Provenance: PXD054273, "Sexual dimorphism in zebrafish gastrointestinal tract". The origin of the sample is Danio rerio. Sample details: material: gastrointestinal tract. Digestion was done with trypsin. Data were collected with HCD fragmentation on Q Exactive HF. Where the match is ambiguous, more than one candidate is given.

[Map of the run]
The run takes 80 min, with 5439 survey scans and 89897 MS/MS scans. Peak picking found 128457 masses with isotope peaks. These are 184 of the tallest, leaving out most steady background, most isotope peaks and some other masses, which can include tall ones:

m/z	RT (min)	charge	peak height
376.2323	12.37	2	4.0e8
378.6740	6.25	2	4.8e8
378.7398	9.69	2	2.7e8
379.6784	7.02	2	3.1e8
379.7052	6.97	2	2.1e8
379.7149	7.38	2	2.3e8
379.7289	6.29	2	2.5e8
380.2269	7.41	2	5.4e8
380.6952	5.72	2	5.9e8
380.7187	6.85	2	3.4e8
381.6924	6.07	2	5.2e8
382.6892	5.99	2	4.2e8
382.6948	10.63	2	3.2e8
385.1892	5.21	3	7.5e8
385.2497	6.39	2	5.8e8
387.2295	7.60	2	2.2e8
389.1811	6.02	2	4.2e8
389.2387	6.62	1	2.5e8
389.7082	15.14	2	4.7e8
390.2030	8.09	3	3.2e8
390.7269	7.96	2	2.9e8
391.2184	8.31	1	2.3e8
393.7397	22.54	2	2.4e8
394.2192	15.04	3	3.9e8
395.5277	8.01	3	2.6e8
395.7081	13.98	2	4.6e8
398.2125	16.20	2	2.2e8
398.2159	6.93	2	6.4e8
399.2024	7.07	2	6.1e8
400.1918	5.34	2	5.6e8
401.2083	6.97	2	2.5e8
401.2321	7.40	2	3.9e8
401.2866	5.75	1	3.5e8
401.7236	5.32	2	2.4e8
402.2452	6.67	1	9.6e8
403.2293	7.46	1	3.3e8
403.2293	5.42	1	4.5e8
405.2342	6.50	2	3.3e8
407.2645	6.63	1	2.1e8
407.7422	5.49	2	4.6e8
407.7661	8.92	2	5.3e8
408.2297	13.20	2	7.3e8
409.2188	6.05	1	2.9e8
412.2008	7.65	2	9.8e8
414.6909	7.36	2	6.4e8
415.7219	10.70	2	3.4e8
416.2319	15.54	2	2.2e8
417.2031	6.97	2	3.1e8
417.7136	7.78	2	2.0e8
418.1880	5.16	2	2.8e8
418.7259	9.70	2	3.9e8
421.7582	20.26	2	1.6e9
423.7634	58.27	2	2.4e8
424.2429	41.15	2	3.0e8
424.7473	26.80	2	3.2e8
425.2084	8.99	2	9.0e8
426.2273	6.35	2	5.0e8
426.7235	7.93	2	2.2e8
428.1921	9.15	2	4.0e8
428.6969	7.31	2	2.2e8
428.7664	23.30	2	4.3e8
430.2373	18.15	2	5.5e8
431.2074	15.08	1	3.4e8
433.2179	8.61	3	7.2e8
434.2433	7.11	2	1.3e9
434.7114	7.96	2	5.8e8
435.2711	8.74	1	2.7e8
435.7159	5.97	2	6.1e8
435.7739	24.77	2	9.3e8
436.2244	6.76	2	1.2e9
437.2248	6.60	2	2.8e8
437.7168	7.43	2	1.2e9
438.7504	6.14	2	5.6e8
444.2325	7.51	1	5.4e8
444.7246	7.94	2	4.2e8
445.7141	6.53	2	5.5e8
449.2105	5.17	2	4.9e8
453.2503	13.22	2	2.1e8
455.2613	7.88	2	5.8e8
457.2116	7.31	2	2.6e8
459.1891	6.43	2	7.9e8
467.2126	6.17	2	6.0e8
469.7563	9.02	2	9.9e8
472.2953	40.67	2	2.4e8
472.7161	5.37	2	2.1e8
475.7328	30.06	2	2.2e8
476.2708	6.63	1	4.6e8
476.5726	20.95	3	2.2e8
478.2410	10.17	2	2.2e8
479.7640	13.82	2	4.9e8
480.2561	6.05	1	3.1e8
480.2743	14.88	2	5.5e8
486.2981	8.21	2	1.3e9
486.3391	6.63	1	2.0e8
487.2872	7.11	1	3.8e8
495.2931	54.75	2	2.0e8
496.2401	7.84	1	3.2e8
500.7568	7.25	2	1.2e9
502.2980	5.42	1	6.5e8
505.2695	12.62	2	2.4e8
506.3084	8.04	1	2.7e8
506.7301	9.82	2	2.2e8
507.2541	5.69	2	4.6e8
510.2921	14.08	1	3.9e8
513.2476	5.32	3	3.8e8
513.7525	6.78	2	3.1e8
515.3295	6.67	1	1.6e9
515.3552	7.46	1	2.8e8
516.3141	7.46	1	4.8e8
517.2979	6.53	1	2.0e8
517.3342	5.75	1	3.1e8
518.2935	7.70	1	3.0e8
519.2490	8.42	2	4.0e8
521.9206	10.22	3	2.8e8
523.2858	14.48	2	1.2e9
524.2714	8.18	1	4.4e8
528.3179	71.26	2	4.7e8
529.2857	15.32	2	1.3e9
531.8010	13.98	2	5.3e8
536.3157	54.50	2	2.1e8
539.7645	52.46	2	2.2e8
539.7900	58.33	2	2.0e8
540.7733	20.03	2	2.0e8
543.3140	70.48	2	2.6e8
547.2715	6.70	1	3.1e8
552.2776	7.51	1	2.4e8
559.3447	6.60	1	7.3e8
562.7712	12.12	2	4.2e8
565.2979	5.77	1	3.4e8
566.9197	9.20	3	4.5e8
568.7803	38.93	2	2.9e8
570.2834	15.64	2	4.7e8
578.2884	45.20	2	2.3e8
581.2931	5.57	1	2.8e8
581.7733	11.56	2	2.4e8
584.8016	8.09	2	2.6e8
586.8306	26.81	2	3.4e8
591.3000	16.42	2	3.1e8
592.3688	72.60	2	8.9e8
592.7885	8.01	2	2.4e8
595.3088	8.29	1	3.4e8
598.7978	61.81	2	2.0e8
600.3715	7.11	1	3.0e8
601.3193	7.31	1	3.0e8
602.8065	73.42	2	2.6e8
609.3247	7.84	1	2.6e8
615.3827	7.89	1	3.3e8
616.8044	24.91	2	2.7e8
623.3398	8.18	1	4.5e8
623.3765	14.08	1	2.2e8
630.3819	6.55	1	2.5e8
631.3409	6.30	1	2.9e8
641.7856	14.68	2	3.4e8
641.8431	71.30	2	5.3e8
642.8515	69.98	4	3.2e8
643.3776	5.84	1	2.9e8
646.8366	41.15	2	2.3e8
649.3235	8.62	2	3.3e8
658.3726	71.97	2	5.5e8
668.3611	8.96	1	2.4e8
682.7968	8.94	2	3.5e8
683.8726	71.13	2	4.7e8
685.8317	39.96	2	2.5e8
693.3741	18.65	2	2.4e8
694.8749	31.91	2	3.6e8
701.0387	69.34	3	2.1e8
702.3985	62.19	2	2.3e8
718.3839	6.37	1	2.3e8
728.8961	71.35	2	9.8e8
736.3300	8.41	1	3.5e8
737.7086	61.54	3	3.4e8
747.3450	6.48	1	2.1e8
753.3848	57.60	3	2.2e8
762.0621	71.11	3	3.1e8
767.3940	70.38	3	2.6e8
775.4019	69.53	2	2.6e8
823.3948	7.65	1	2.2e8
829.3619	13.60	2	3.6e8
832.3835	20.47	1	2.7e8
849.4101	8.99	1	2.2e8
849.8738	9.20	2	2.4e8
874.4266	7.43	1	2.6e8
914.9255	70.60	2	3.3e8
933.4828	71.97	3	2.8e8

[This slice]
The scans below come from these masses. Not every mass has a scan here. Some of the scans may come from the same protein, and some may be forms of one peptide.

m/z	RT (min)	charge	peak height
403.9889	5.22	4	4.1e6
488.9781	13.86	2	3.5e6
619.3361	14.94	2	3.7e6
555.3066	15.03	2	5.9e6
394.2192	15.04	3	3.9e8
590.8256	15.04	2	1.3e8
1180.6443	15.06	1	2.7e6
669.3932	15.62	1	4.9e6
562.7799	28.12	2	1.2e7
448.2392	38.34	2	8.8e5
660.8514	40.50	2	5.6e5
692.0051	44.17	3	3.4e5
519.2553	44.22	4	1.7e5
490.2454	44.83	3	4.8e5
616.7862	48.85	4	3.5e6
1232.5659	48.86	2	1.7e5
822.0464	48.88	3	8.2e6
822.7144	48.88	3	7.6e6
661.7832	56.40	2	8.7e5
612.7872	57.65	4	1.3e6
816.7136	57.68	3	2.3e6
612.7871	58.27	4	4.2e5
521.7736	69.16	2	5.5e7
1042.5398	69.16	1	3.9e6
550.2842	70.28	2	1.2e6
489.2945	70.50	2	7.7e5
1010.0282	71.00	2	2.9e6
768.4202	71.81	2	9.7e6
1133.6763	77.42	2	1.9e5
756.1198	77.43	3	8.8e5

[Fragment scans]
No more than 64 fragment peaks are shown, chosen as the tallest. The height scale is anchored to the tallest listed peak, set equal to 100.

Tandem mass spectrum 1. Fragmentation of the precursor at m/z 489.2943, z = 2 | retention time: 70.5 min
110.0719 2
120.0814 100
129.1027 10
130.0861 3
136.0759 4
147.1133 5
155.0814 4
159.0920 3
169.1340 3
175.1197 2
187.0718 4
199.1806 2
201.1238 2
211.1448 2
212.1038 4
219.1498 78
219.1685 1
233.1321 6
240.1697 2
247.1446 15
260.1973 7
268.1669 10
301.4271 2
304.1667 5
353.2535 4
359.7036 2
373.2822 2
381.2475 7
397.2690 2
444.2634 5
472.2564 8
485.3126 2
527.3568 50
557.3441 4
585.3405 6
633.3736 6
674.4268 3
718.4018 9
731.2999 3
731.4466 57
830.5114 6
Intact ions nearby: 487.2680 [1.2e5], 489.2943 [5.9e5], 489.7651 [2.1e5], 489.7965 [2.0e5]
Likeliest peptide: FVGFPGLLK (very strong)
Explained peaks: 120.0814 [Imm-F], 219.1498 [a2], 731.4466 [y7], 527.3568 [y5], 247.1446 [b2], 268.1669 [int PGL], 129.1027 [y1-H2O], 718.4018 [b7], 260.1973 [y2], 830.5114 [y8], 147.1133 [y1], 304.1667 [b3], 155.0814 [int PG], 674.4268 [y6], 130.0861 [y1-NH3], 373.2822 [y3]

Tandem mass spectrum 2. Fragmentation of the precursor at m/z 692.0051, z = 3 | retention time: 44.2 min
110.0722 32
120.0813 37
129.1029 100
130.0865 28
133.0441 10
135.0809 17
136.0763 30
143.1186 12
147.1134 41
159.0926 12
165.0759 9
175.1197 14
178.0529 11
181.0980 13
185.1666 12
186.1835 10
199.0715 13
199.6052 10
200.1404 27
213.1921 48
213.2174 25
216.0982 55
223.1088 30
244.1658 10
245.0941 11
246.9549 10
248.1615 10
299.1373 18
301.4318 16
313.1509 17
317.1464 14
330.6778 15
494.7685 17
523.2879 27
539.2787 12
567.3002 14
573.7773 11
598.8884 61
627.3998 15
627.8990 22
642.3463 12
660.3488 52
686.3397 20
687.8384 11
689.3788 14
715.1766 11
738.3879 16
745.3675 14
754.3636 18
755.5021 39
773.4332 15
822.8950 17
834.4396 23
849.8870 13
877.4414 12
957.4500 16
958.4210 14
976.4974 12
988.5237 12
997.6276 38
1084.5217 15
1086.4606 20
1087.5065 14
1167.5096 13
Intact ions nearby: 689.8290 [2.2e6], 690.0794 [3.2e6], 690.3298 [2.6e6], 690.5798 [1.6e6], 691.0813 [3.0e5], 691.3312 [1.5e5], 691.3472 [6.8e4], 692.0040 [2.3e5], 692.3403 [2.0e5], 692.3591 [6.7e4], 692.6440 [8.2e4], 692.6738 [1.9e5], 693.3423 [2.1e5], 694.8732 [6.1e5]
Likeliest peptide: SQTLHFDGAESQIHAGFTK (very strong)
Explained peaks: 129.1029 [y1-H2O], 216.0982 [b2], 660.3488 [y6], 147.1134 [y1], 120.0813 [Imm-F], 110.0722 [Imm-H], 130.0865 [y1-NH3], 523.2879 [y5], 754.3636 [y14^2+], 299.1373 [b3-H2O], 494.7685 [y9^2+], 822.8950 [y15^2+], 957.4500 [b9], 330.6778 [y6^2+], 773.4332 [y7], 317.1464 [b3], 199.0715 [b2-NH3], 988.5237 [y9], 248.1615 [y2]

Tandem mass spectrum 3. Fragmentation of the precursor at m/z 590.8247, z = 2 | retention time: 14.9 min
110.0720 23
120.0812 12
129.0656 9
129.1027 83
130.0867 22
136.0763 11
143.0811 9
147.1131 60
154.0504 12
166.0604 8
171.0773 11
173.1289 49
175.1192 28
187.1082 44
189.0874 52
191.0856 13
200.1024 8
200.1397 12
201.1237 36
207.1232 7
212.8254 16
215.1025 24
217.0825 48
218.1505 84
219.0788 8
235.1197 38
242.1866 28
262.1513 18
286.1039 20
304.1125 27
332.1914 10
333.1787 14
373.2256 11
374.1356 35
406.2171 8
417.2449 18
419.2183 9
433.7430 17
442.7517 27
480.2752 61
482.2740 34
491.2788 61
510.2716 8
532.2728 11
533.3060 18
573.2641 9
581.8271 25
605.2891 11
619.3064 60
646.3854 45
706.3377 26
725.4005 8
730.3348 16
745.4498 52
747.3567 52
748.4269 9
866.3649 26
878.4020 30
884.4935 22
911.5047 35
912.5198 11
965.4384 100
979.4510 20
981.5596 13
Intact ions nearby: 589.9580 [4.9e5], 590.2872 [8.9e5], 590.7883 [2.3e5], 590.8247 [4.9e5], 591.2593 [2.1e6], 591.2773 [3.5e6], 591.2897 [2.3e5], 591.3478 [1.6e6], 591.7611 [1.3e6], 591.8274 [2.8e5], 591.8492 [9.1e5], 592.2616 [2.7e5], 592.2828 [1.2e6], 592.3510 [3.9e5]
Likeliest peptide: AGAPHTLSLASR (very strong)
Explained peaks: 491.2788 [y9^2+], 646.3854 [y6], 482.2740 [y9-H2O^2+], 175.1192 [y1], 442.7517 [y8^2+], 581.8271 [parent-H2O^2+], 110.0720 [Imm-H], 884.4935 [y8], 262.1513 [y2], 533.3060 [y5], 433.7430 [y8-H2O^2+], 981.5596 [y9], 129.0656 [b2], 200.1024 [b3]
Likely also present: SESMQSDLER (2+, m/z 591.26): 217.0825 [b2], 304.1125 [b3], 417.2449 [y3], 532.2728 [y4], 619.3064 [y5], 878.4020 [y7], 965.4384 [y8]

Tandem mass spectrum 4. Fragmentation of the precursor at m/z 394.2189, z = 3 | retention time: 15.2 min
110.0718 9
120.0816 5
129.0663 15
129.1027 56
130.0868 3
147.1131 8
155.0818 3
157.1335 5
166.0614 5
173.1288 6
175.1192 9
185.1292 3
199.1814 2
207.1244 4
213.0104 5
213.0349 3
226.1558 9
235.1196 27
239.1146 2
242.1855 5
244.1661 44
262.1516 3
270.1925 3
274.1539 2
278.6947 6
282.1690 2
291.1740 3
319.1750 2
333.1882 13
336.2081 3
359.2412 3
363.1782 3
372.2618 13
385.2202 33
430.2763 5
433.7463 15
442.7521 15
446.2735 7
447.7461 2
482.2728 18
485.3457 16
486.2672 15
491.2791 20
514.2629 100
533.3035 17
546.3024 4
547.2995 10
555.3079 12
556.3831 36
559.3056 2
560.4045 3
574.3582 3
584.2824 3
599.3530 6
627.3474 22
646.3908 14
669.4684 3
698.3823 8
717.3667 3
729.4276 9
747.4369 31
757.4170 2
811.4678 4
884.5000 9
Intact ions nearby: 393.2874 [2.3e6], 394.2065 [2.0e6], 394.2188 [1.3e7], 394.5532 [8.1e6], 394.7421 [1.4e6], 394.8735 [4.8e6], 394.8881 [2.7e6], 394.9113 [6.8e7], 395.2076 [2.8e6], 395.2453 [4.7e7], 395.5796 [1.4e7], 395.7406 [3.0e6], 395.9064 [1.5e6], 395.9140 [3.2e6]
Same neutral mass as scan 3, at another charge and at about the same time. The peaks in common include scan 3's b2, y1, y2, y5, y6, y8, y8^2+ and y9^2+.
Likeliest peptide: AGAPHTLSLASR (very strong)
Explained peaks: 747.4369 [y7], 491.2791 [y9^2+], 482.2728 [y9-H2O^2+], 533.3035 [y5], 442.7521 [y8^2+], 129.0663 [b2], 433.7463 [y8-H2O^2+], 646.3908 [y6], 333.1882 [y3], 555.3079 [y11^2+], 110.0718 [Imm-H], 175.1192 [y1], 884.5000 [y8], 729.4276 [y7-H2O], 446.2735 [y4], 546.3024 [y11-H2O^2+], 262.1516 [y2], 717.3667 [b8-H2O], 363.1782 [int GAPH]

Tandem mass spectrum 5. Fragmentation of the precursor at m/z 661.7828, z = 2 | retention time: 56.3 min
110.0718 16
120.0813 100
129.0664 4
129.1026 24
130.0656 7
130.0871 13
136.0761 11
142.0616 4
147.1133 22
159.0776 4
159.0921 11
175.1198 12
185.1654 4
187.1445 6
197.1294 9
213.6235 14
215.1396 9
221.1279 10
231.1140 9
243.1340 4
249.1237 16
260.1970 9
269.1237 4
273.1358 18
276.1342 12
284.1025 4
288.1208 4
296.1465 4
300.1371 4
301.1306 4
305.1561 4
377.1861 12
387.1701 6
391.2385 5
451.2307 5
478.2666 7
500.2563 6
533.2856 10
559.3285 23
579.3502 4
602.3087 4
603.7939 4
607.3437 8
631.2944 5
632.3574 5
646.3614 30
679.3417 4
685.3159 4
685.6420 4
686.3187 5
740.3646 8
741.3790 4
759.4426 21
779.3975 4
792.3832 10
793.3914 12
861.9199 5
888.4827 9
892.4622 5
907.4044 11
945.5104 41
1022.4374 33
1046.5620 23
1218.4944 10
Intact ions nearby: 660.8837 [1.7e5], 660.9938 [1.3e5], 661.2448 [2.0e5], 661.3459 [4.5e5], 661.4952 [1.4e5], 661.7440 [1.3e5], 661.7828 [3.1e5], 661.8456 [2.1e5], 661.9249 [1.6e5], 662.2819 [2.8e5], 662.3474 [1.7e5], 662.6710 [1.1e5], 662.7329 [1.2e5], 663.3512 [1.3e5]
Likeliest peptide: NWDDC[Carbamidomethyl]VTWAR (very strong)
Explained peaks: 1022.4374 [y8], 273.1358 [a2], 175.1198 [y1], 907.4044 [y7], 159.0921 [Imm-W], 792.3832 [y6], 533.2856 [y4], 632.3574 [y5], 301.1306 [b2], 284.1025 [b2-NH3]
Likely also present: GAFTGEISPAMIK (2+, m/z 661.34): 129.0664 [b2], 147.1133 [y1], 260.1970 [y2], 276.1342 [b3], 377.1861 [b4], 391.2385 [y3], 559.3285 [y5], 646.3614 [y6], 759.4426 [y7], 888.4827 [y8], 945.5104 [y9], 1046.5620 [y10]

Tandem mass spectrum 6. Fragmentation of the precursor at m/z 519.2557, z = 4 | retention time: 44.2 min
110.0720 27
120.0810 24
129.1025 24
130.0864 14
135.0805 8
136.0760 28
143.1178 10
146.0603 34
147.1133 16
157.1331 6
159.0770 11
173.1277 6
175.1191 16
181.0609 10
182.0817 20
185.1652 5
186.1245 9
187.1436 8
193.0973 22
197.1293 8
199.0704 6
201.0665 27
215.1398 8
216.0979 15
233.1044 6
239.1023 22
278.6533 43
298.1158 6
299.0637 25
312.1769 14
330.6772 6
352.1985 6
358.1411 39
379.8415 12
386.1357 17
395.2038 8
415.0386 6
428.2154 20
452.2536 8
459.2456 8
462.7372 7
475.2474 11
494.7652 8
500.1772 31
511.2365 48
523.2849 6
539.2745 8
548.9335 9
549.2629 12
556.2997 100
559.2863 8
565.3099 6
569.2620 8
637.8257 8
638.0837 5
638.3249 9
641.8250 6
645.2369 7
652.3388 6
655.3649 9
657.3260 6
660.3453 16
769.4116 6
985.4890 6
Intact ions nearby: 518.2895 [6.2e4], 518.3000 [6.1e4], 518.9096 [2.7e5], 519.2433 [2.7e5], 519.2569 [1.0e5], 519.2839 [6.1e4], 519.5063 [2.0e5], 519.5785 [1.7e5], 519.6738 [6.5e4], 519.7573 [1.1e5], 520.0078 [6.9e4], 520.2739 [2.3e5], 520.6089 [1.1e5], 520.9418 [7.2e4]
The same neutral mass as scan 2, in a different charge state and at about the same time. Recurring here: that scan's b2, y1, y5, y6, y6^2+ and y9^2+.
Likeliest peptide: SQTLHFDGAESQIHAGFTK (strong)
Explained peaks: 110.0720 [Imm-H], 129.1025 [y1-H2O], 120.0810 [Imm-F], 660.3453 [y6], 147.1133 [y1], 216.0979 [b2], 130.0864 [y1-NH3], 549.2629 [y15^3+ iso1], 548.9335 [y15^3+], 494.7652 [y9^2+], 559.2863 [y10^2+], 452.2536 [y4], 523.2849 [y5], 330.6772 [y6^2+], 199.0704 [b2-NH3]

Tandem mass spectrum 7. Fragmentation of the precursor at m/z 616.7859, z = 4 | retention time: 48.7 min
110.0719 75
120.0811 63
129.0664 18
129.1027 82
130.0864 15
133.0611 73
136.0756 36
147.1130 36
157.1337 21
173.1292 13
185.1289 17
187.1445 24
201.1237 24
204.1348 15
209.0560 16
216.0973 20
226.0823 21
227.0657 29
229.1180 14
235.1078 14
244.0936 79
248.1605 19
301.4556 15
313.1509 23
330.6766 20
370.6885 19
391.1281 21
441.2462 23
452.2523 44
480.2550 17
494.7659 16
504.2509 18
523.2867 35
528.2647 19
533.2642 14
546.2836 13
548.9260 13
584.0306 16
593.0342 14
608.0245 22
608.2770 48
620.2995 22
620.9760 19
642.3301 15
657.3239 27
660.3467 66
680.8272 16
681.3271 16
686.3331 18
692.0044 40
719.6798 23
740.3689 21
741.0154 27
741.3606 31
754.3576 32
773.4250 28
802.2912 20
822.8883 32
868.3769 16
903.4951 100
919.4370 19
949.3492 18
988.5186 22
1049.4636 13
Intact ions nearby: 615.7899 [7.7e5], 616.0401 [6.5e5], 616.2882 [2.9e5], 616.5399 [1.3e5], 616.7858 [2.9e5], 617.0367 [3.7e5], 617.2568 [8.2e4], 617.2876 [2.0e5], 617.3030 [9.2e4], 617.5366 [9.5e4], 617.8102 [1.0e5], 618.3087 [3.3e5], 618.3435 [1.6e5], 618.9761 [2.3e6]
Against scan 6, this peptide measures about 390.12 Da heavier. Recurring here: scan 6's y1, y4, y5, y6, y6^2+, y9^2+ and y15^3+. Moved by the same mass, divided by the ion's charge: that scan's y10^2+ to 754.3576 (y14^2+ here).
Likeliest peptide: DQM[Oxidation]SQTLHFDGAESQIHAGFTK (very strong)
Explained peaks: 129.1027 [y1-H2O], 244.0936 [b2], 110.0719 [Imm-H], 660.3467 [y6], 120.0811 [Imm-F], 452.2523 [y4], 692.0044 [y19^3+], 147.1130 [y1], 523.2867 [y5], 822.8883 [y15^2+], 754.3576 [y14^2+], 227.0657 [b2-NH3], 773.4250 [y7], 741.0154 [y20^3+], 620.2995 [y17^3+], 988.5186 [y9], 226.0823 [b2-H2O], 391.1281 [b3], 330.6766 [y6^2+], 216.0973 [a2], 248.1605 [y2], 129.0664 [int GA], 480.2550 [int QTLH], 681.3271 [y13^2+ iso1], 494.7659 [y9^2+], 680.8272 [y13^2+], 642.3301 [y6-H2O], 130.0864 [y1-NH3], 548.9260 [y15^3+]

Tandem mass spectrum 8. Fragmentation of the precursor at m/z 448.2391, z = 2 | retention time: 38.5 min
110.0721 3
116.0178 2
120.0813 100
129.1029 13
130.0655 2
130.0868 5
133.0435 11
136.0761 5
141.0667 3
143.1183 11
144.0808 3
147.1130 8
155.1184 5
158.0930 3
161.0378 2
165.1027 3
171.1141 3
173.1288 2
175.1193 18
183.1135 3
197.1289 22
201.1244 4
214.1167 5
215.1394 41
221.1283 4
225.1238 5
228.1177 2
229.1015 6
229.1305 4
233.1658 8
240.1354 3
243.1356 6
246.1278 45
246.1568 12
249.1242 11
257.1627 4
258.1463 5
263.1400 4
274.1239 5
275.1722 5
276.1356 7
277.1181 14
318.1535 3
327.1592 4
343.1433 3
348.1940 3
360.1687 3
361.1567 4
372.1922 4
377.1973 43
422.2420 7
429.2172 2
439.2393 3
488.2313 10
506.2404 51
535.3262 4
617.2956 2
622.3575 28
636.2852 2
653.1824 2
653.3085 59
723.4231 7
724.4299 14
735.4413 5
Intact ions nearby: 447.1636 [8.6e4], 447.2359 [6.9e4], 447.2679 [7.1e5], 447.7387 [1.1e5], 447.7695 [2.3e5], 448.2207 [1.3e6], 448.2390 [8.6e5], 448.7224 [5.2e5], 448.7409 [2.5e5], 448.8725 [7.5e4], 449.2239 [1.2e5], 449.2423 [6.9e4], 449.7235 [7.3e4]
Likeliest peptide: C[Carbamidomethyl]LSLFQK (strong)
Explained peaks: 120.0813 [Imm-F], 246.1278 [a2], 622.3575 [y5], 129.1029 [y1-H2O], 133.0435 [a1], 147.1130 [y1], 422.2420 [y3], 274.1239 [b2], 130.0868 [y1-NH3], 275.1722 [y2], 258.1463 [y2-NH3], 735.4413 [y6], 257.1627 [y2-H2O], 361.1567 [b3], 535.3262 [y4], 439.2393 [parent-H2O^2+], 343.1433 [b3-H2O], 348.1940 [int SLF]

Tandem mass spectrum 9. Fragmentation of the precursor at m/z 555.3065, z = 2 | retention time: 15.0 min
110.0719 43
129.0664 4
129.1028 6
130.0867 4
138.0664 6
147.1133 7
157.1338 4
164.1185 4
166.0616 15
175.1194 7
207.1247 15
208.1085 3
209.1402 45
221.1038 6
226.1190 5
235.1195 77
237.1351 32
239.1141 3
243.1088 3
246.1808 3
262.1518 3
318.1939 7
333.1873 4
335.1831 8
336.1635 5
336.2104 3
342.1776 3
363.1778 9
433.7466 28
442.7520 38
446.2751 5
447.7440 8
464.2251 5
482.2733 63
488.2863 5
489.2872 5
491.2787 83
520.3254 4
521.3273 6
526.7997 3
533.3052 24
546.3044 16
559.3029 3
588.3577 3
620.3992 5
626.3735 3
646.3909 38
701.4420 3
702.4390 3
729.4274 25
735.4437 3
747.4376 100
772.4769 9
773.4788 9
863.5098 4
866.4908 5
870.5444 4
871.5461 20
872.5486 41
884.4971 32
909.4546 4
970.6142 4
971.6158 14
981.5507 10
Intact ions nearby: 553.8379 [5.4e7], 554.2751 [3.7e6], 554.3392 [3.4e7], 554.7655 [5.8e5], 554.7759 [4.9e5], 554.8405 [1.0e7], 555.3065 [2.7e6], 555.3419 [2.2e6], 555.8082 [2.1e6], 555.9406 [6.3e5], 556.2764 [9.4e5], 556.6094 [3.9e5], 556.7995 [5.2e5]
Relative to scan 3, this peptide measures about 71.04 Da lighter. The two peak together, so the shorter may have broken off the longer in the ion source. Recurring here: that scan's y1, y2, y5, y6, y8, y8^2+, y9 and y9^2+. Shifted by that mass: that scan's b3 to 129.0664 (b2 here).
Likeliest peptide: GAPHTLSLASR (very strong)
Explained peaks: 747.4376 [y7], 491.2787 [y9^2+], 235.1195 [int PH], 482.2733 [y9-H2O^2+], 110.0719 [Imm-H], 646.3909 [y6], 442.7520 [y8^2+], 884.4971 [y8], 433.7466 [y8-H2O^2+], 729.4274 [y7-H2O], 533.3052 [y5], 546.3044 [parent-H2O^2+], 207.1247 [int PH-CO], 981.5507 [y9], 363.1778 [b4], 335.1831 [a4], 175.1194 [y1], 221.1038 [int HT-H2O], 464.2251 [b5], 866.4908 [y8-H2O], 226.1190 [b3], 446.2751 [y4], 333.1873 [y3], 129.0664 [b2], 239.1141 [int HT], 208.1085 [b3-H2O], 559.3029 [b6-H2O], 262.1518 [y2], 526.7997 [y10^2+]

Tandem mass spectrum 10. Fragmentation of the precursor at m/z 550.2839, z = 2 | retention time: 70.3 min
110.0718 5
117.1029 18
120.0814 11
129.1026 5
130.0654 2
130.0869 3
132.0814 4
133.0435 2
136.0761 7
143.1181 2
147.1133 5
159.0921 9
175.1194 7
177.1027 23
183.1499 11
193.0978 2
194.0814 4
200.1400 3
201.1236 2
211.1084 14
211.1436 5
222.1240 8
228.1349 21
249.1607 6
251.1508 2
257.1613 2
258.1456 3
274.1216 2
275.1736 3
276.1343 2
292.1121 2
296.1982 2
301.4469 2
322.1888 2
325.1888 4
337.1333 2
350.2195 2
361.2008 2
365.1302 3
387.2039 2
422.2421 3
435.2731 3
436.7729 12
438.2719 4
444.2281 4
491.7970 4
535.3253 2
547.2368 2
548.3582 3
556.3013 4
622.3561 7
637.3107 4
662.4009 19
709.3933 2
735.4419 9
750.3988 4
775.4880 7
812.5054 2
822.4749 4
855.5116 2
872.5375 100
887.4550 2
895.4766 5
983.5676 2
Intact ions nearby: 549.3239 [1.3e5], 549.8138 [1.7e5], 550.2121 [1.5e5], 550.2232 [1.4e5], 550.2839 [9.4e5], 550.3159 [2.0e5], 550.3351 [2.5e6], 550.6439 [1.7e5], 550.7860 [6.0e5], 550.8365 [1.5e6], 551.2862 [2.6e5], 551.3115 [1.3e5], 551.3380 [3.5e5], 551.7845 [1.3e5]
Against scan 8, the neutral mass is about 204.09 Da heavier. Shared peaks include that scan's y1, y2, y3, y4, y5 and y6.
Likeliest peptide: [Carbamidomethyl]-FC[Carbamidomethyl]LSLFQK (moderate)
Explained peaks: 177.1027 [a1], 120.0814 [Imm-F], 735.4419 [y6], 622.3561 [y5], 895.4766 [y7], 129.1026 [y1-H2O], 147.1133 [y1], 258.1456 [y2-NH3], 422.2421 [y3], 275.1736 [y2], 365.1302 [b2], 130.0869 [y1-NH3], 257.1613 [y2-H2O], 337.1333 [a2], 547.2368 [b4-H2O], 535.3253 [y4], 133.0435 [Imm-C(cam)]

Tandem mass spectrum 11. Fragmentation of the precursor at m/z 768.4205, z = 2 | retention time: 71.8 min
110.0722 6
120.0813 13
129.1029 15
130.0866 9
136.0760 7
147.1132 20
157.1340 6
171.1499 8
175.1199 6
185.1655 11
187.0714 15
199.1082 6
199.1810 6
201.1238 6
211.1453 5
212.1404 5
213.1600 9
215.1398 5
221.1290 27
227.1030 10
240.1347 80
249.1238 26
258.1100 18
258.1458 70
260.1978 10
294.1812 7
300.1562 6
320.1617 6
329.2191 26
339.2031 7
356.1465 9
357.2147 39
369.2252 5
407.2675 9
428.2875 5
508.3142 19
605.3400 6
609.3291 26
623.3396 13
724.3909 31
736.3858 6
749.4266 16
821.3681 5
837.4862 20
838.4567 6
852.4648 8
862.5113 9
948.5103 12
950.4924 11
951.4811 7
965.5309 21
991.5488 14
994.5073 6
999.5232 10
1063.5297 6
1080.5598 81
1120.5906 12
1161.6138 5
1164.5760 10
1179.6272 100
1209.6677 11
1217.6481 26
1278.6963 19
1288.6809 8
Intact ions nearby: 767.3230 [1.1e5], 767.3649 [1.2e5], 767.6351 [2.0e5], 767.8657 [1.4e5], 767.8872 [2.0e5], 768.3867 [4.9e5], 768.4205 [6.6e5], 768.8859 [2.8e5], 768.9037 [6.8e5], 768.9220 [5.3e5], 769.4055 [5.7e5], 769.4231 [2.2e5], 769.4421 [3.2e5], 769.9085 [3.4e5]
Likeliest peptide: GSLVVDQLTDTFIK (moderate)
Explained peaks: 1179.6272 [y10], 1080.5598 [y9], 240.1347 [b3-H2O], 258.1458 [b3], 357.2147 [b4], 724.3909 [y6], 221.1290 [int TF-CO], 329.2191 [a4], 249.1238 [int TF], 965.5309 [y8], 147.1132 [y1], 1278.6963 [y11], 508.3142 [y4], 129.1029 [y1-H2O], 120.0813 [Imm-F], 623.3396 [y5], 948.5103 [y8-NH3], 185.1655 [int LV-CO], 260.1978 [y2], 407.2675 [y3], 130.0866 [y1-NH3], 213.1600 [int LV], 339.2031 [b4-H2O], 201.1238 [int SL], 1063.5297 [y9-NH3], 1161.6138 [y10-H2O], 215.1398 [int LT]

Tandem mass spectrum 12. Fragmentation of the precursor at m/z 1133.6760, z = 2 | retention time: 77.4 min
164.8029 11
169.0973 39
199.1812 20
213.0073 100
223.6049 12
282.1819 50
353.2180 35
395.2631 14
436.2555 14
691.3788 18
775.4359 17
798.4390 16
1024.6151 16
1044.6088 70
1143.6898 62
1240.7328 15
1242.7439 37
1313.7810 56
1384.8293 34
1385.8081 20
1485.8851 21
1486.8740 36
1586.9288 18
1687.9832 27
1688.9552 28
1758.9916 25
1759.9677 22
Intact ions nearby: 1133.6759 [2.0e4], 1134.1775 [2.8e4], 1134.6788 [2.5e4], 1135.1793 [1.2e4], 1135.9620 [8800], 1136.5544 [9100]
Likeliest peptide: IIPAIATTTAAVVGLVC[Carbamidomethyl]LELLK (very strong)
Explained peaks: 1044.6088 [y9], 1143.6898 [y10], 1313.7810 [y12], 282.1819 [int IPA], 169.0973 [int PA], 1242.7439 [y11], 353.2180 [int PAIA], 1384.8293 [y13], 1687.9832 [y16], 1758.9916 [y17], 1485.8851 [y14], 199.1812 [a2], 1586.9288 [y15], 775.4359 [y6], 1024.6151 [b11], 395.2631 [b4]

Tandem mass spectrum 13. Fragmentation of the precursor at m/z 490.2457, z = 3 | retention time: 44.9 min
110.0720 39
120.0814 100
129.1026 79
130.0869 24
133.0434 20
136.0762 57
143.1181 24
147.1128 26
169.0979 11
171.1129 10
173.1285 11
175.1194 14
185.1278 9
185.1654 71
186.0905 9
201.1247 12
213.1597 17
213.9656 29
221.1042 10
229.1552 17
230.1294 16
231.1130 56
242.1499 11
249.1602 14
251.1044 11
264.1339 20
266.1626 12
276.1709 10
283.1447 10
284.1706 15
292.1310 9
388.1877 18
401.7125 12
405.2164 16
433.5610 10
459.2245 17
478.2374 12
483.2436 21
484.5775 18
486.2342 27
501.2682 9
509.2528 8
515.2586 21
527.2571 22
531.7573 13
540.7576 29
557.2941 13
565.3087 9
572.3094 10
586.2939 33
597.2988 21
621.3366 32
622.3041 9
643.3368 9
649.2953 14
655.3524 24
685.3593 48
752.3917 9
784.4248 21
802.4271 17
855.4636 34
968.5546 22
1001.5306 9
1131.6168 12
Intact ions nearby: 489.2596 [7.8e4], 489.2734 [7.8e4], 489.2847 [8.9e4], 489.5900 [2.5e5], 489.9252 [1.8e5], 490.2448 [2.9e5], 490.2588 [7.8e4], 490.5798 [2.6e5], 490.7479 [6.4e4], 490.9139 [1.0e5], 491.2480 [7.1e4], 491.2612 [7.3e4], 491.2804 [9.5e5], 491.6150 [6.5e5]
Likeliest peptide: QFLDYFKNEHK (very strong)
Explained peaks: 120.0814 [Imm-F], 129.1026 [y1-H2O], 136.0762 [Imm-Y], 110.0720 [Imm-H], 540.7576 [y8^2+], 486.2342 [b4-H2O], 147.1128 [y1], 655.3524 [y5], 130.0869 [y1-NH3], 527.2571 [y4], 597.2988 [y9^2+], 483.2436 [y7^2+], 264.1339 [y4^2+], 802.4271 [y6], 284.1706 [y2], 649.2953 [b5-H2O], 531.7573 [y8-H2O^2+], 401.7125 [y6^2+], 266.1626 [y2-H2O], 509.2528 [y4-H2O]

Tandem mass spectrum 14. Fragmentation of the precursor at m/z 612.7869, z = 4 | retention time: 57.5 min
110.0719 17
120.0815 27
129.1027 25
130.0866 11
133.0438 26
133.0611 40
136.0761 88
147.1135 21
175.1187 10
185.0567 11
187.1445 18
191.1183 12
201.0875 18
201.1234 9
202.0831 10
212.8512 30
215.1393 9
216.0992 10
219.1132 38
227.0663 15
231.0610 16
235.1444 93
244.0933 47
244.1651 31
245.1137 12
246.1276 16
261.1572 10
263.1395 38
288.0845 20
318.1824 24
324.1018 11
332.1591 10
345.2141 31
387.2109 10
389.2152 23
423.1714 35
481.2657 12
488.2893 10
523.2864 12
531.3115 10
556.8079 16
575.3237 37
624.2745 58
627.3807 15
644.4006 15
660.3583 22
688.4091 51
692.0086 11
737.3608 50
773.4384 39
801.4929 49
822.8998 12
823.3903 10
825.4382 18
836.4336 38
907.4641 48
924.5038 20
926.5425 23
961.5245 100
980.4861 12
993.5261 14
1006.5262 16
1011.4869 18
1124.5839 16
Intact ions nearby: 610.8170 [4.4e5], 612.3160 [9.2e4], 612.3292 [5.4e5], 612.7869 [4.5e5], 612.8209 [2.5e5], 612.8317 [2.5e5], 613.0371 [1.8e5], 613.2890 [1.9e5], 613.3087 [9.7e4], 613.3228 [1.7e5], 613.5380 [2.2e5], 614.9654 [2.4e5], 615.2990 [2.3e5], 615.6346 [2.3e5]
Relative to scan 7, the neutral mass is about 16.00 Da lighter. Shared peaks include that scan's b2, y1, y5, y6, y7, y15^2+ and y19^3+.
Likeliest peptide: DQMSQTLHFDGAESQIHAGFTK (strong)
Explained peaks: 244.0933 [b2], 773.4384 [y7], 120.0815 [Imm-F], 129.1027 [y1-H2O], 660.3583 [y6], 147.1135 [y1], 110.0719 [Imm-H], 227.0663 [b2-NH3], 822.8998 [y15^2+], 523.2864 [y5], 692.0086 [y19^3+], 130.0866 [y1-NH3], 216.0992 [a2]
Likely also present: VYC[Carbamidomethyl]LIMVTPK (2+, m/z 612.33): 244.1651 [y2], 263.1395 [b2], 345.2141 [y3], 423.1714 [b3], 575.3237 [y5], 688.4091 [y6], 801.4929 [y7], 961.5245 [y8], 1124.5839 [y9]

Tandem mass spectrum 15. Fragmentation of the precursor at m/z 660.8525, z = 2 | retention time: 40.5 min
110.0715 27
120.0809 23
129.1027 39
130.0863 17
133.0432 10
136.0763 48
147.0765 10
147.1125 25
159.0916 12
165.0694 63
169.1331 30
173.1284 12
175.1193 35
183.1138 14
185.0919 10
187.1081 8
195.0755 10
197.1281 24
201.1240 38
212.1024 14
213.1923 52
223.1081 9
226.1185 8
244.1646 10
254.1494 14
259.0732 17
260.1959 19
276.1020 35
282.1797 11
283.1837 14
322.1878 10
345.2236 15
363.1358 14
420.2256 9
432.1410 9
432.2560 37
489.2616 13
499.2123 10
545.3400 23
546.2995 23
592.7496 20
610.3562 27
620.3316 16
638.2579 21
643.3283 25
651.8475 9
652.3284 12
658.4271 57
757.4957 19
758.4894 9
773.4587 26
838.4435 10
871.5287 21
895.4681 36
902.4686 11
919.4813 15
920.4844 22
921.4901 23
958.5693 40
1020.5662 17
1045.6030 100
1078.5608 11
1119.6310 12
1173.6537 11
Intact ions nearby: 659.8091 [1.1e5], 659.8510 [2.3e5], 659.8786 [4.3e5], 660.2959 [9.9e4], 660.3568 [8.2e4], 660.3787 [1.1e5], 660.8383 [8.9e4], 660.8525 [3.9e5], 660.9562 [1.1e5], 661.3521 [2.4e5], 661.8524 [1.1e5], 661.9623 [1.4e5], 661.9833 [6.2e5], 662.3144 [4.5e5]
Likeliest peptide: M[Oxidation]QSSNVLISGLR (very strong)
Explained peaks: 1045.6030 [y10], 658.4271 [y6], 958.5693 [y9], 432.2560 [y4], 175.1193 [y1], 276.1020 [b2], 545.3400 [y5], 871.5287 [y8], 757.4957 [y7], 259.0732 [b2-NH3], 345.2236 [y3], 363.1358 [b3], 212.1024 [b2-CH4SO], 652.3284 [parent-NH3^2+], 1173.6537 [y11], 651.8475 [parent-H2O^2+]

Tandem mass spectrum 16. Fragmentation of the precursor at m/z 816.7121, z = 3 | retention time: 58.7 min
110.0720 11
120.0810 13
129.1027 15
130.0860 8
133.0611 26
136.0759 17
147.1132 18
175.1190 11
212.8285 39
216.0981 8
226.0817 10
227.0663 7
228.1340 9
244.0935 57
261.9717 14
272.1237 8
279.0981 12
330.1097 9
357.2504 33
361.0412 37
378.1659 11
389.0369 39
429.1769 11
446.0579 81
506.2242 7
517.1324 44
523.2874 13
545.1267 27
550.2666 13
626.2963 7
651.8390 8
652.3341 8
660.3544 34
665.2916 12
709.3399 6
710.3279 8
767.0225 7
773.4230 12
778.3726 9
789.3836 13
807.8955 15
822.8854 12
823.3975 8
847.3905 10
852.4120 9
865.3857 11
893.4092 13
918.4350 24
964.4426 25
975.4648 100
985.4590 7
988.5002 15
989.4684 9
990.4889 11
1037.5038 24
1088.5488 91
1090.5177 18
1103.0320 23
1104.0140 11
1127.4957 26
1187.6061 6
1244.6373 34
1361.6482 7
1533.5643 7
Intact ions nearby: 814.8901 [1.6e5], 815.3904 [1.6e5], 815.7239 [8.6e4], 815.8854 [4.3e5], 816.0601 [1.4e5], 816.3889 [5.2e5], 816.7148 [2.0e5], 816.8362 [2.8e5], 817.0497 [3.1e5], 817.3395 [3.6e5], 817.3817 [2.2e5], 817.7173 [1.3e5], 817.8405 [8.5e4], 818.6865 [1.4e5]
Same neutral mass as scan 14, at another charge. Recurring here: scan 14's b2, y1, y5, y6, y7 and y15^2+.
Likeliest peptide: DQMSQTLHFDGAESQIHAGFTK (strong)
Explained peaks: 244.0935 [b2], 660.3544 [y6], 1037.5038 [y19^2+], 1103.0320 [y20^2+], 147.1132 [y1], 129.1027 [y1-H2O], 120.0810 [Imm-F], 523.2874 [y5], 773.4230 [y7], 822.8854 [y15^2+], 110.0720 [Imm-H], 226.0817 [b2-H2O], 778.3726 [y21^3+], 130.0860 [y1-NH3], 216.0981 [a2], 985.4590 [y18-NH3^2+], 227.0663 [b2-NH3]

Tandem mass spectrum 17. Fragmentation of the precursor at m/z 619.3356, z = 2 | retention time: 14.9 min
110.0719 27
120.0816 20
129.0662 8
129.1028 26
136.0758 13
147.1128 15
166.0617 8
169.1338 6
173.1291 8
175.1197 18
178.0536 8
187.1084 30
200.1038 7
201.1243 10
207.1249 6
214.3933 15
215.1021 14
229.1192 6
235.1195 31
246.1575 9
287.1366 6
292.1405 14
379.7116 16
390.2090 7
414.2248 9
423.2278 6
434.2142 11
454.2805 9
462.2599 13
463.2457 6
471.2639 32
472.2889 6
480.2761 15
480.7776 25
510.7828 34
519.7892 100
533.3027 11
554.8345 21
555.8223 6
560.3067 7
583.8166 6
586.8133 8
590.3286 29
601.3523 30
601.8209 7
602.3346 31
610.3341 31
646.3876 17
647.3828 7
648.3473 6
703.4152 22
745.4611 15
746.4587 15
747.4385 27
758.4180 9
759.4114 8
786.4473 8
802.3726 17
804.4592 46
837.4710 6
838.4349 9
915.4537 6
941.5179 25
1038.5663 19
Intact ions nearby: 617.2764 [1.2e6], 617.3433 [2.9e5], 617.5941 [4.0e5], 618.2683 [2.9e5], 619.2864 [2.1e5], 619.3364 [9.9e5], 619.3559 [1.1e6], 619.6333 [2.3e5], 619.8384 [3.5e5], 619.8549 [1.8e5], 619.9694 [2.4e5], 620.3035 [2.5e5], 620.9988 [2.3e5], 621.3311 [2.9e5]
Likeliest peptide: no reliable match

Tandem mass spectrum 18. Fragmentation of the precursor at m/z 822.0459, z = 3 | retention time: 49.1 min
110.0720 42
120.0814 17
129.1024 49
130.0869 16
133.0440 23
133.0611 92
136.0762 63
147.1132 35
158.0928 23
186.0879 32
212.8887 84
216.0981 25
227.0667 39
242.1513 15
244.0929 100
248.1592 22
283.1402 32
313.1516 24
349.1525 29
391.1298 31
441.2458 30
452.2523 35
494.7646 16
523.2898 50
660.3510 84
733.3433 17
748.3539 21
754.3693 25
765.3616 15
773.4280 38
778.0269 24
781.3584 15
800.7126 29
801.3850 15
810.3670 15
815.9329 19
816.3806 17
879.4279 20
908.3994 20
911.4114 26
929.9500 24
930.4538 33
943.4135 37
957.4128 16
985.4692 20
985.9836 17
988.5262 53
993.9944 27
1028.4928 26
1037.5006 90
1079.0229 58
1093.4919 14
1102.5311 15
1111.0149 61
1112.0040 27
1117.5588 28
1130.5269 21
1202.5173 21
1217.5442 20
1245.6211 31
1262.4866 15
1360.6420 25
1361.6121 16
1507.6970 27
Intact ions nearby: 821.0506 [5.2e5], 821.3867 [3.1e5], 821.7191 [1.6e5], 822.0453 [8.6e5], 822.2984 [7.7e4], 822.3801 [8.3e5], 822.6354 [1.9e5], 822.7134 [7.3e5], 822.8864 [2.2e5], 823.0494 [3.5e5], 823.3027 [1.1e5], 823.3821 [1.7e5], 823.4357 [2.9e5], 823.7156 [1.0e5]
Same neutral mass as scan 7, at another charge and at about the same time. Shared peaks include scan 7's y2, y4, y5, y6, y7, y9, y9^2+ and y14^2+.
Likeliest peptide: DQM[Oxidation]SQTLHFDGAESQIHAGFTK (very strong)
Explained peaks: 244.0929 [b2], 1037.5006 [y19^2+], 660.3510 [y6], 1111.0149 [y20^2+], 1079.0229 [y20-CH4SO^2+], 988.5262 [y9], 523.2898 [y5], 129.1024 [y1-H2O], 110.0720 [Imm-H], 227.0667 [b2-NH3], 773.4280 [y7], 452.2523 [y4], 147.1132 [y1], 930.4538 [y17^2+ iso1], 391.1298 [b3], 1245.6211 [y12], 800.7126 [parent-CH4SO^3+], 1117.5588 [y10], 993.9944 [y18^2+], 1507.6970 [y14], 1028.4928 [y19-H2O^2+], 1360.6420 [y13], 216.0981 [a2], 754.3693 [y14^2+], 929.9500 [y17^2+], 248.1592 [y2], 879.4279 [y16^2+], 985.4692 [y18-NH3^2+], 816.3806 [parent-NH3^3+], 120.0814 [Imm-F], 494.7646 [y9^2+], 130.0869 [y1-NH3], 957.4128 [b8], 242.1513 [int QI]

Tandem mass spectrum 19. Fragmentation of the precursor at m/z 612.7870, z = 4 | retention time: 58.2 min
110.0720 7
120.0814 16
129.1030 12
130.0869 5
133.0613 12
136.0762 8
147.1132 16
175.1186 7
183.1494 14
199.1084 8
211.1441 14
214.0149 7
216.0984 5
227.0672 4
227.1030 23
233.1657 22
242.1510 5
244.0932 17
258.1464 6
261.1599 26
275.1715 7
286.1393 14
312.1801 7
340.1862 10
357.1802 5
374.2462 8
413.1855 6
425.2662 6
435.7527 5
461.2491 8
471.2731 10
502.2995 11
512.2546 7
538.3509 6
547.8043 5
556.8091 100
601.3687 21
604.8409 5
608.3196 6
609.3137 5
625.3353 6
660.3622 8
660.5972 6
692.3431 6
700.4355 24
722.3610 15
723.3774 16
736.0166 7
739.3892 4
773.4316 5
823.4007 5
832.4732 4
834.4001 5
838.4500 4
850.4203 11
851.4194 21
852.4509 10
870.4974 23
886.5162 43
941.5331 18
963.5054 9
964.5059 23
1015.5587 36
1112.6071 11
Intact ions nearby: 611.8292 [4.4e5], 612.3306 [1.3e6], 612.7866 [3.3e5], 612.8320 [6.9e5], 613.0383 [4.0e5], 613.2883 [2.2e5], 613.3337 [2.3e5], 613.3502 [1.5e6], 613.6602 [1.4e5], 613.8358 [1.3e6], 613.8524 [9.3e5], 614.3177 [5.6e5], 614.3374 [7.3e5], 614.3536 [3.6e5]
Same precursor as scan 14. Shared peaks include scan 14's b2, y1 and y7.
Likeliest peptide: DQMSQTLHFDGAESQIHAGFTK (weak)
Explained peaks: 244.0932 [b2], 147.1132 [y1], 120.0814 [Imm-F], 129.1030 [y1-H2O], 110.0720 [Imm-H], 216.0984 [a2], 130.0869 [y1-NH3], 773.4316 [y7], 227.0672 [b2-NH3]
Likely also present: LPEWVVQVQK (2+, m/z 613.35): 211.1441 [b2], 275.1715 [y2], 340.1862 [b3], 502.2995 [y4], 601.3687 [y5], 625.3353 [b5], 700.4355 [y6], 886.5162 [y7], 1015.5587 [y8], 1112.6071 [y9]

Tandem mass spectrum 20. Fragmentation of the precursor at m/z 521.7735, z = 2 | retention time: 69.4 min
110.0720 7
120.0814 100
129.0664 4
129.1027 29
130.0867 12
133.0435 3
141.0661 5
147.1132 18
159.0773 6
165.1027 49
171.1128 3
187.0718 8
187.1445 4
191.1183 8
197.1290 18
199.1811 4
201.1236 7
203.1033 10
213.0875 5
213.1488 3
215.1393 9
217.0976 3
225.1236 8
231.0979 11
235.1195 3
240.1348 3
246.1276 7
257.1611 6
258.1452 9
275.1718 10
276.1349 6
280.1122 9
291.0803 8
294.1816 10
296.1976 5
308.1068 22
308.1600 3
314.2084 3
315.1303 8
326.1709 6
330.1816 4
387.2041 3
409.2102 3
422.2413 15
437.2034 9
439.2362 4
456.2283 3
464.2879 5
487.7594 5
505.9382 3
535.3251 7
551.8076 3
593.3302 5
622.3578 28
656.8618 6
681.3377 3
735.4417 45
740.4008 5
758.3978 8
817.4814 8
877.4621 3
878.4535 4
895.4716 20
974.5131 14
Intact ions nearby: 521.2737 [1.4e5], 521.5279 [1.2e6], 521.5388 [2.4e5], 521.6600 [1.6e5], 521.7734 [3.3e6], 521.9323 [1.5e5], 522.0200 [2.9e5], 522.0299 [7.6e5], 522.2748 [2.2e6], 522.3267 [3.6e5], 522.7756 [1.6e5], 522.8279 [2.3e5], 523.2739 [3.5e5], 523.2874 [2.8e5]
Relative to scan 8, this peptide measures about 147.07 Da heavier. Shared peaks include scan 8's y1, y2, y3, y4, y5 and y6.
Likeliest peptide: FC[Carbamidomethyl]LSLFQK (very strong)
Explained peaks: 120.0814 [Imm-F], 735.4417 [y6], 129.1027 [y1-H2O], 622.3578 [y5], 308.1068 [b2], 895.4716 [y7], 147.1132 [y1], 422.2413 [y3], 130.0867 [y1-NH3], 275.1718 [y2], 280.1122 [a2], 258.1452 [y2-NH3], 535.3251 [y4], 201.1236 [int LS], 276.1349 [int FQ], 257.1611 [y2-H2O], 296.1976 [int LSL-H2O], 439.2362 [y7-H2O^2+], 878.4535 [y7-NH3], 314.2084 [int LSL], 133.0435 [Imm-C(cam)], 877.4621 [y7-H2O]

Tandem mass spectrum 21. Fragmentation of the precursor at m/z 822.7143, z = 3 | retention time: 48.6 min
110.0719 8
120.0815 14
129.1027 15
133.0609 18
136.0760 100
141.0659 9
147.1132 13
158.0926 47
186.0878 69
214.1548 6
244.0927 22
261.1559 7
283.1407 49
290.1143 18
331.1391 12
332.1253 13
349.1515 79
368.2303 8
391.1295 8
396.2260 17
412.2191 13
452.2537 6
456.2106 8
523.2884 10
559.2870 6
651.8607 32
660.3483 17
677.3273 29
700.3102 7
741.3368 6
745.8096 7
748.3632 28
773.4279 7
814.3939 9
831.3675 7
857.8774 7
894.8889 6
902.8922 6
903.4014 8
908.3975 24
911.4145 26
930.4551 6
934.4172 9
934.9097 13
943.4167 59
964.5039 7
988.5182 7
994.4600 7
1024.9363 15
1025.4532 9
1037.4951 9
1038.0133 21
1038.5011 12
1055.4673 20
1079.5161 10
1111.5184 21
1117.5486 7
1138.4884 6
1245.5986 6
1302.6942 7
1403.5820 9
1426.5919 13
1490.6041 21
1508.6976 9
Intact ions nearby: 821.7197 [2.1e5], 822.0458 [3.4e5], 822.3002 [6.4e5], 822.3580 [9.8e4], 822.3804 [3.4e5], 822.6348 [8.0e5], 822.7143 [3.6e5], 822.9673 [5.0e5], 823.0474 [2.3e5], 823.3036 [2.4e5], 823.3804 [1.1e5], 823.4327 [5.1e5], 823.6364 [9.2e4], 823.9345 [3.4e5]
Likeliest peptide: DQM[Oxidation]SQTLHFDGAESQIHAGFTK at M+2 (strong)
Explained peaks: 244.0927 [b2], 660.3483 [y6], 129.1027 [y1-H2O], 120.0815 [Imm-F], 147.1132 [y1], 523.2884 [y5], 1037.4951 [y19^2+], 814.3939 [y15-NH3^2+], 391.1295 [b3], 110.0719 [Imm-H], 903.4014 [b16^2+ iso1], 988.5182 [y9], 1117.5486 [y10], 773.4279 [y7], 559.2870 [y10^2+], 452.2537 [y4], 1245.5986 [y12], 902.8922 [b16^2+]

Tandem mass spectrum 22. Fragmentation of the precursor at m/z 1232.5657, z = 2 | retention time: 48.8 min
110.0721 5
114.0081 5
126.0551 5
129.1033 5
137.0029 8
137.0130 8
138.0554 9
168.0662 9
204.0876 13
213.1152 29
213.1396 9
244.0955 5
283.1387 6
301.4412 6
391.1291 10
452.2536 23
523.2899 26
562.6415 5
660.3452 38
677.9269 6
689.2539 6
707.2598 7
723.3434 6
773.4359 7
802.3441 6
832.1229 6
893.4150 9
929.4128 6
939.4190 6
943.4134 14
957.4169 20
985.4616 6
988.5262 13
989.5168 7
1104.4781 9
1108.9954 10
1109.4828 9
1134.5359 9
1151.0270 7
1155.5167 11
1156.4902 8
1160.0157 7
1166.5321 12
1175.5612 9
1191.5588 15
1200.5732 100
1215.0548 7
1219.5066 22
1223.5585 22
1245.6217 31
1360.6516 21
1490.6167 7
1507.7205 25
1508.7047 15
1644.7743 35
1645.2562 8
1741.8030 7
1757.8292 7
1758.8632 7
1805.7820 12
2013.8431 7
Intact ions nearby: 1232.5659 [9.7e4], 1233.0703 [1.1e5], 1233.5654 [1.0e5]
Same neutral mass as scan 18, in a different charge state and at about the same time. Recurring here: scan 18's y4, y5, y6, y7, y9, y12, y13 and y14.
Likeliest peptide: DQM[Oxidation]SQTLHFDGAESQIHAGFTK (very strong)
Explained peaks: 1200.5732 [parent-CH4SO^2+], 660.3452 [y6], 1644.7743 [y15], 1245.6217 [y12], 523.2899 [y5], 1507.7205 [y14], 452.2536 [y4], 1223.5585 [parent-H2O^2+], 1219.5066 [b10], 1360.6516 [y13], 957.4169 [b8], 988.5262 [y9], 1166.5321 [y21-NH3^2+], 391.1291 [b3], 1108.9954 [b20^2+], 893.4150 [b8-CH4SO], 1104.4781 [b9], 707.2598 [b6], 1757.8292 [y16], 773.4359 [y7], 929.4128 [a8], 802.3441 [b7-H2O], 689.2539 [b6-H2O], 985.4616 [y18-NH3^2+], 244.0955 [b2], 110.0721 [Imm-H], 129.1033 [y1-H2O]

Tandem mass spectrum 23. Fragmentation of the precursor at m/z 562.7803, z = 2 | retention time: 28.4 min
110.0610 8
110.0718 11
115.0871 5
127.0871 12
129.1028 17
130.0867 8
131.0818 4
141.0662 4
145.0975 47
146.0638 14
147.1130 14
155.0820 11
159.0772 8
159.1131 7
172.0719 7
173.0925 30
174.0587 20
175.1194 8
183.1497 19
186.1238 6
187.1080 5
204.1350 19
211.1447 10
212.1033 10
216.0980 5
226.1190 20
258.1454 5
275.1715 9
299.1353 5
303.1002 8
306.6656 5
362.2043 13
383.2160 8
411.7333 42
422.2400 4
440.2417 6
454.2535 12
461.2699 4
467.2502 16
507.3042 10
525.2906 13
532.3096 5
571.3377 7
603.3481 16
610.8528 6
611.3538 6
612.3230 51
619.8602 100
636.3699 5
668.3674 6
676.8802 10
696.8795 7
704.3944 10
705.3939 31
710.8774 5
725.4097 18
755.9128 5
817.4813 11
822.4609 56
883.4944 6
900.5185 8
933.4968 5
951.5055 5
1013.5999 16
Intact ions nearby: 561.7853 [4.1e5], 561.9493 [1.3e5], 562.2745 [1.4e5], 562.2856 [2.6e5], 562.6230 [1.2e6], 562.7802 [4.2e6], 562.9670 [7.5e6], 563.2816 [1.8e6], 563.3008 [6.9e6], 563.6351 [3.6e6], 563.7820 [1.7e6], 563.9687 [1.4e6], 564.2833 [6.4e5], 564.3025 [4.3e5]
Likeliest peptide: [Acetyl]-MEPLSAAHAR (very strong)
Explained peaks: 822.4609 [y8], 612.3230 [y6], 411.7333 [y8^2+], 174.0587 [b1], 725.4097 [y7], 467.2502 [y9-H2O^2+], 146.0638 [a1], 525.2906 [y5], 454.2535 [y4], 110.0718 [Imm-H], 175.1194 [y1], 383.2160 [y3], 303.1002 [b2], 951.5055 [y9], 306.6656 [y6^2+], 933.4968 [y9-H2O]

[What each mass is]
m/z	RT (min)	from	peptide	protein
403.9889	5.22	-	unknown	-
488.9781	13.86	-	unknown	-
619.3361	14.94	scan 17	unknown	-
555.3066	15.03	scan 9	GAPHTLSLASR	serpinb1l3
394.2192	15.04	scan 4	AGAPHTLSLASR	serpinb1l3
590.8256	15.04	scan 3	AGAPHTLSLASR	serpinb1l3
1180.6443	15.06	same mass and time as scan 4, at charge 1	AGAPHTLSLASR	serpinb1l3
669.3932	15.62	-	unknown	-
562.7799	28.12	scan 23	[Acetyl]-MEPLSAAHAR	serpinb1l3
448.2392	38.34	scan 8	C[Carbamidomethyl]LSLFQK	serpinb1l3
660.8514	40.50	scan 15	M[Oxidation]QSSNVLISGLR	uba1
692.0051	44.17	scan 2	SQTLHFDGAESQIHAGFTK	serpinb1l3
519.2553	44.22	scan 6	SQTLHFDGAESQIHAGFTK	serpinb1l3
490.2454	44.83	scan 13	QFLDYFKNEHK	uba1
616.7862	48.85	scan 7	DQM[Oxidation]SQTLHFDGAESQIHAGFTK	serpinb1l3
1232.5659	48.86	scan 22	DQM[Oxidation]SQTLHFDGAESQIHAGFTK	serpinb1l3
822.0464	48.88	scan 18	DQM[Oxidation]SQTLHFDGAESQIHAGFTK	serpinb1l3
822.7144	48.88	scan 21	DQM[Oxidation]SQTLHFDGAESQIHAGFTK at M+2	serpinb1l3
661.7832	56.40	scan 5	NWDDC[Carbamidomethyl]VTWAR	uba1
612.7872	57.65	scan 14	DQMSQTLHFDGAESQIHAGFTK	serpinb1l3
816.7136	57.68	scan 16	DQMSQTLHFDGAESQIHAGFTK	serpinb1l3
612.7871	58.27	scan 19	DQMSQTLHFDGAESQIHAGFTK (uncertain)	serpinb1l3, if the peptide is right
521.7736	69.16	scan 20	FC[Carbamidomethyl]LSLFQK	serpinb1l3
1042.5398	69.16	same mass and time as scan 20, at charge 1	FC[Carbamidomethyl]LSLFQK	serpinb1l3
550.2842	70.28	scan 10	[Carbamidomethyl]-FC[Carbamidomethyl]LSLFQK (uncertain)	serpinb1l3, if the peptide is right
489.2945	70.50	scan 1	FVGFPGLLK	a variant or close relative of si:ch211-251f6.6
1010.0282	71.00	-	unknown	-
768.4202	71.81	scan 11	GSLVVDQLTDTFIK (uncertain)	-
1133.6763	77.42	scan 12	IIPAIATTTAAVVGLVC[Carbamidomethyl]LELLK	uba1
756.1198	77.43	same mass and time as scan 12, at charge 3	IIPAIATTTAAVVGLVC[Carbamidomethyl]LELLK	uba1

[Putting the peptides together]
- Scans 2, 3, 4, 6, 7, 8, 9, 14, 16, 18, 20, 21, 22 and 23: 7 peptides of Serpin B6 (serpinb1l3, Q7T309). These scans cover residues 1-18, 52-73 and 81-92 of its 380 residues. Scans 10 and 19 may belong here too.
- Scans 5, 12, 13 and 15: 4 peptides of E1 ubiquitin-activating enzyme (uba1, A0A8M2B975). These scans cover residues 70-81, 702-711, 890-911 and 974-984 of its 1058 residues.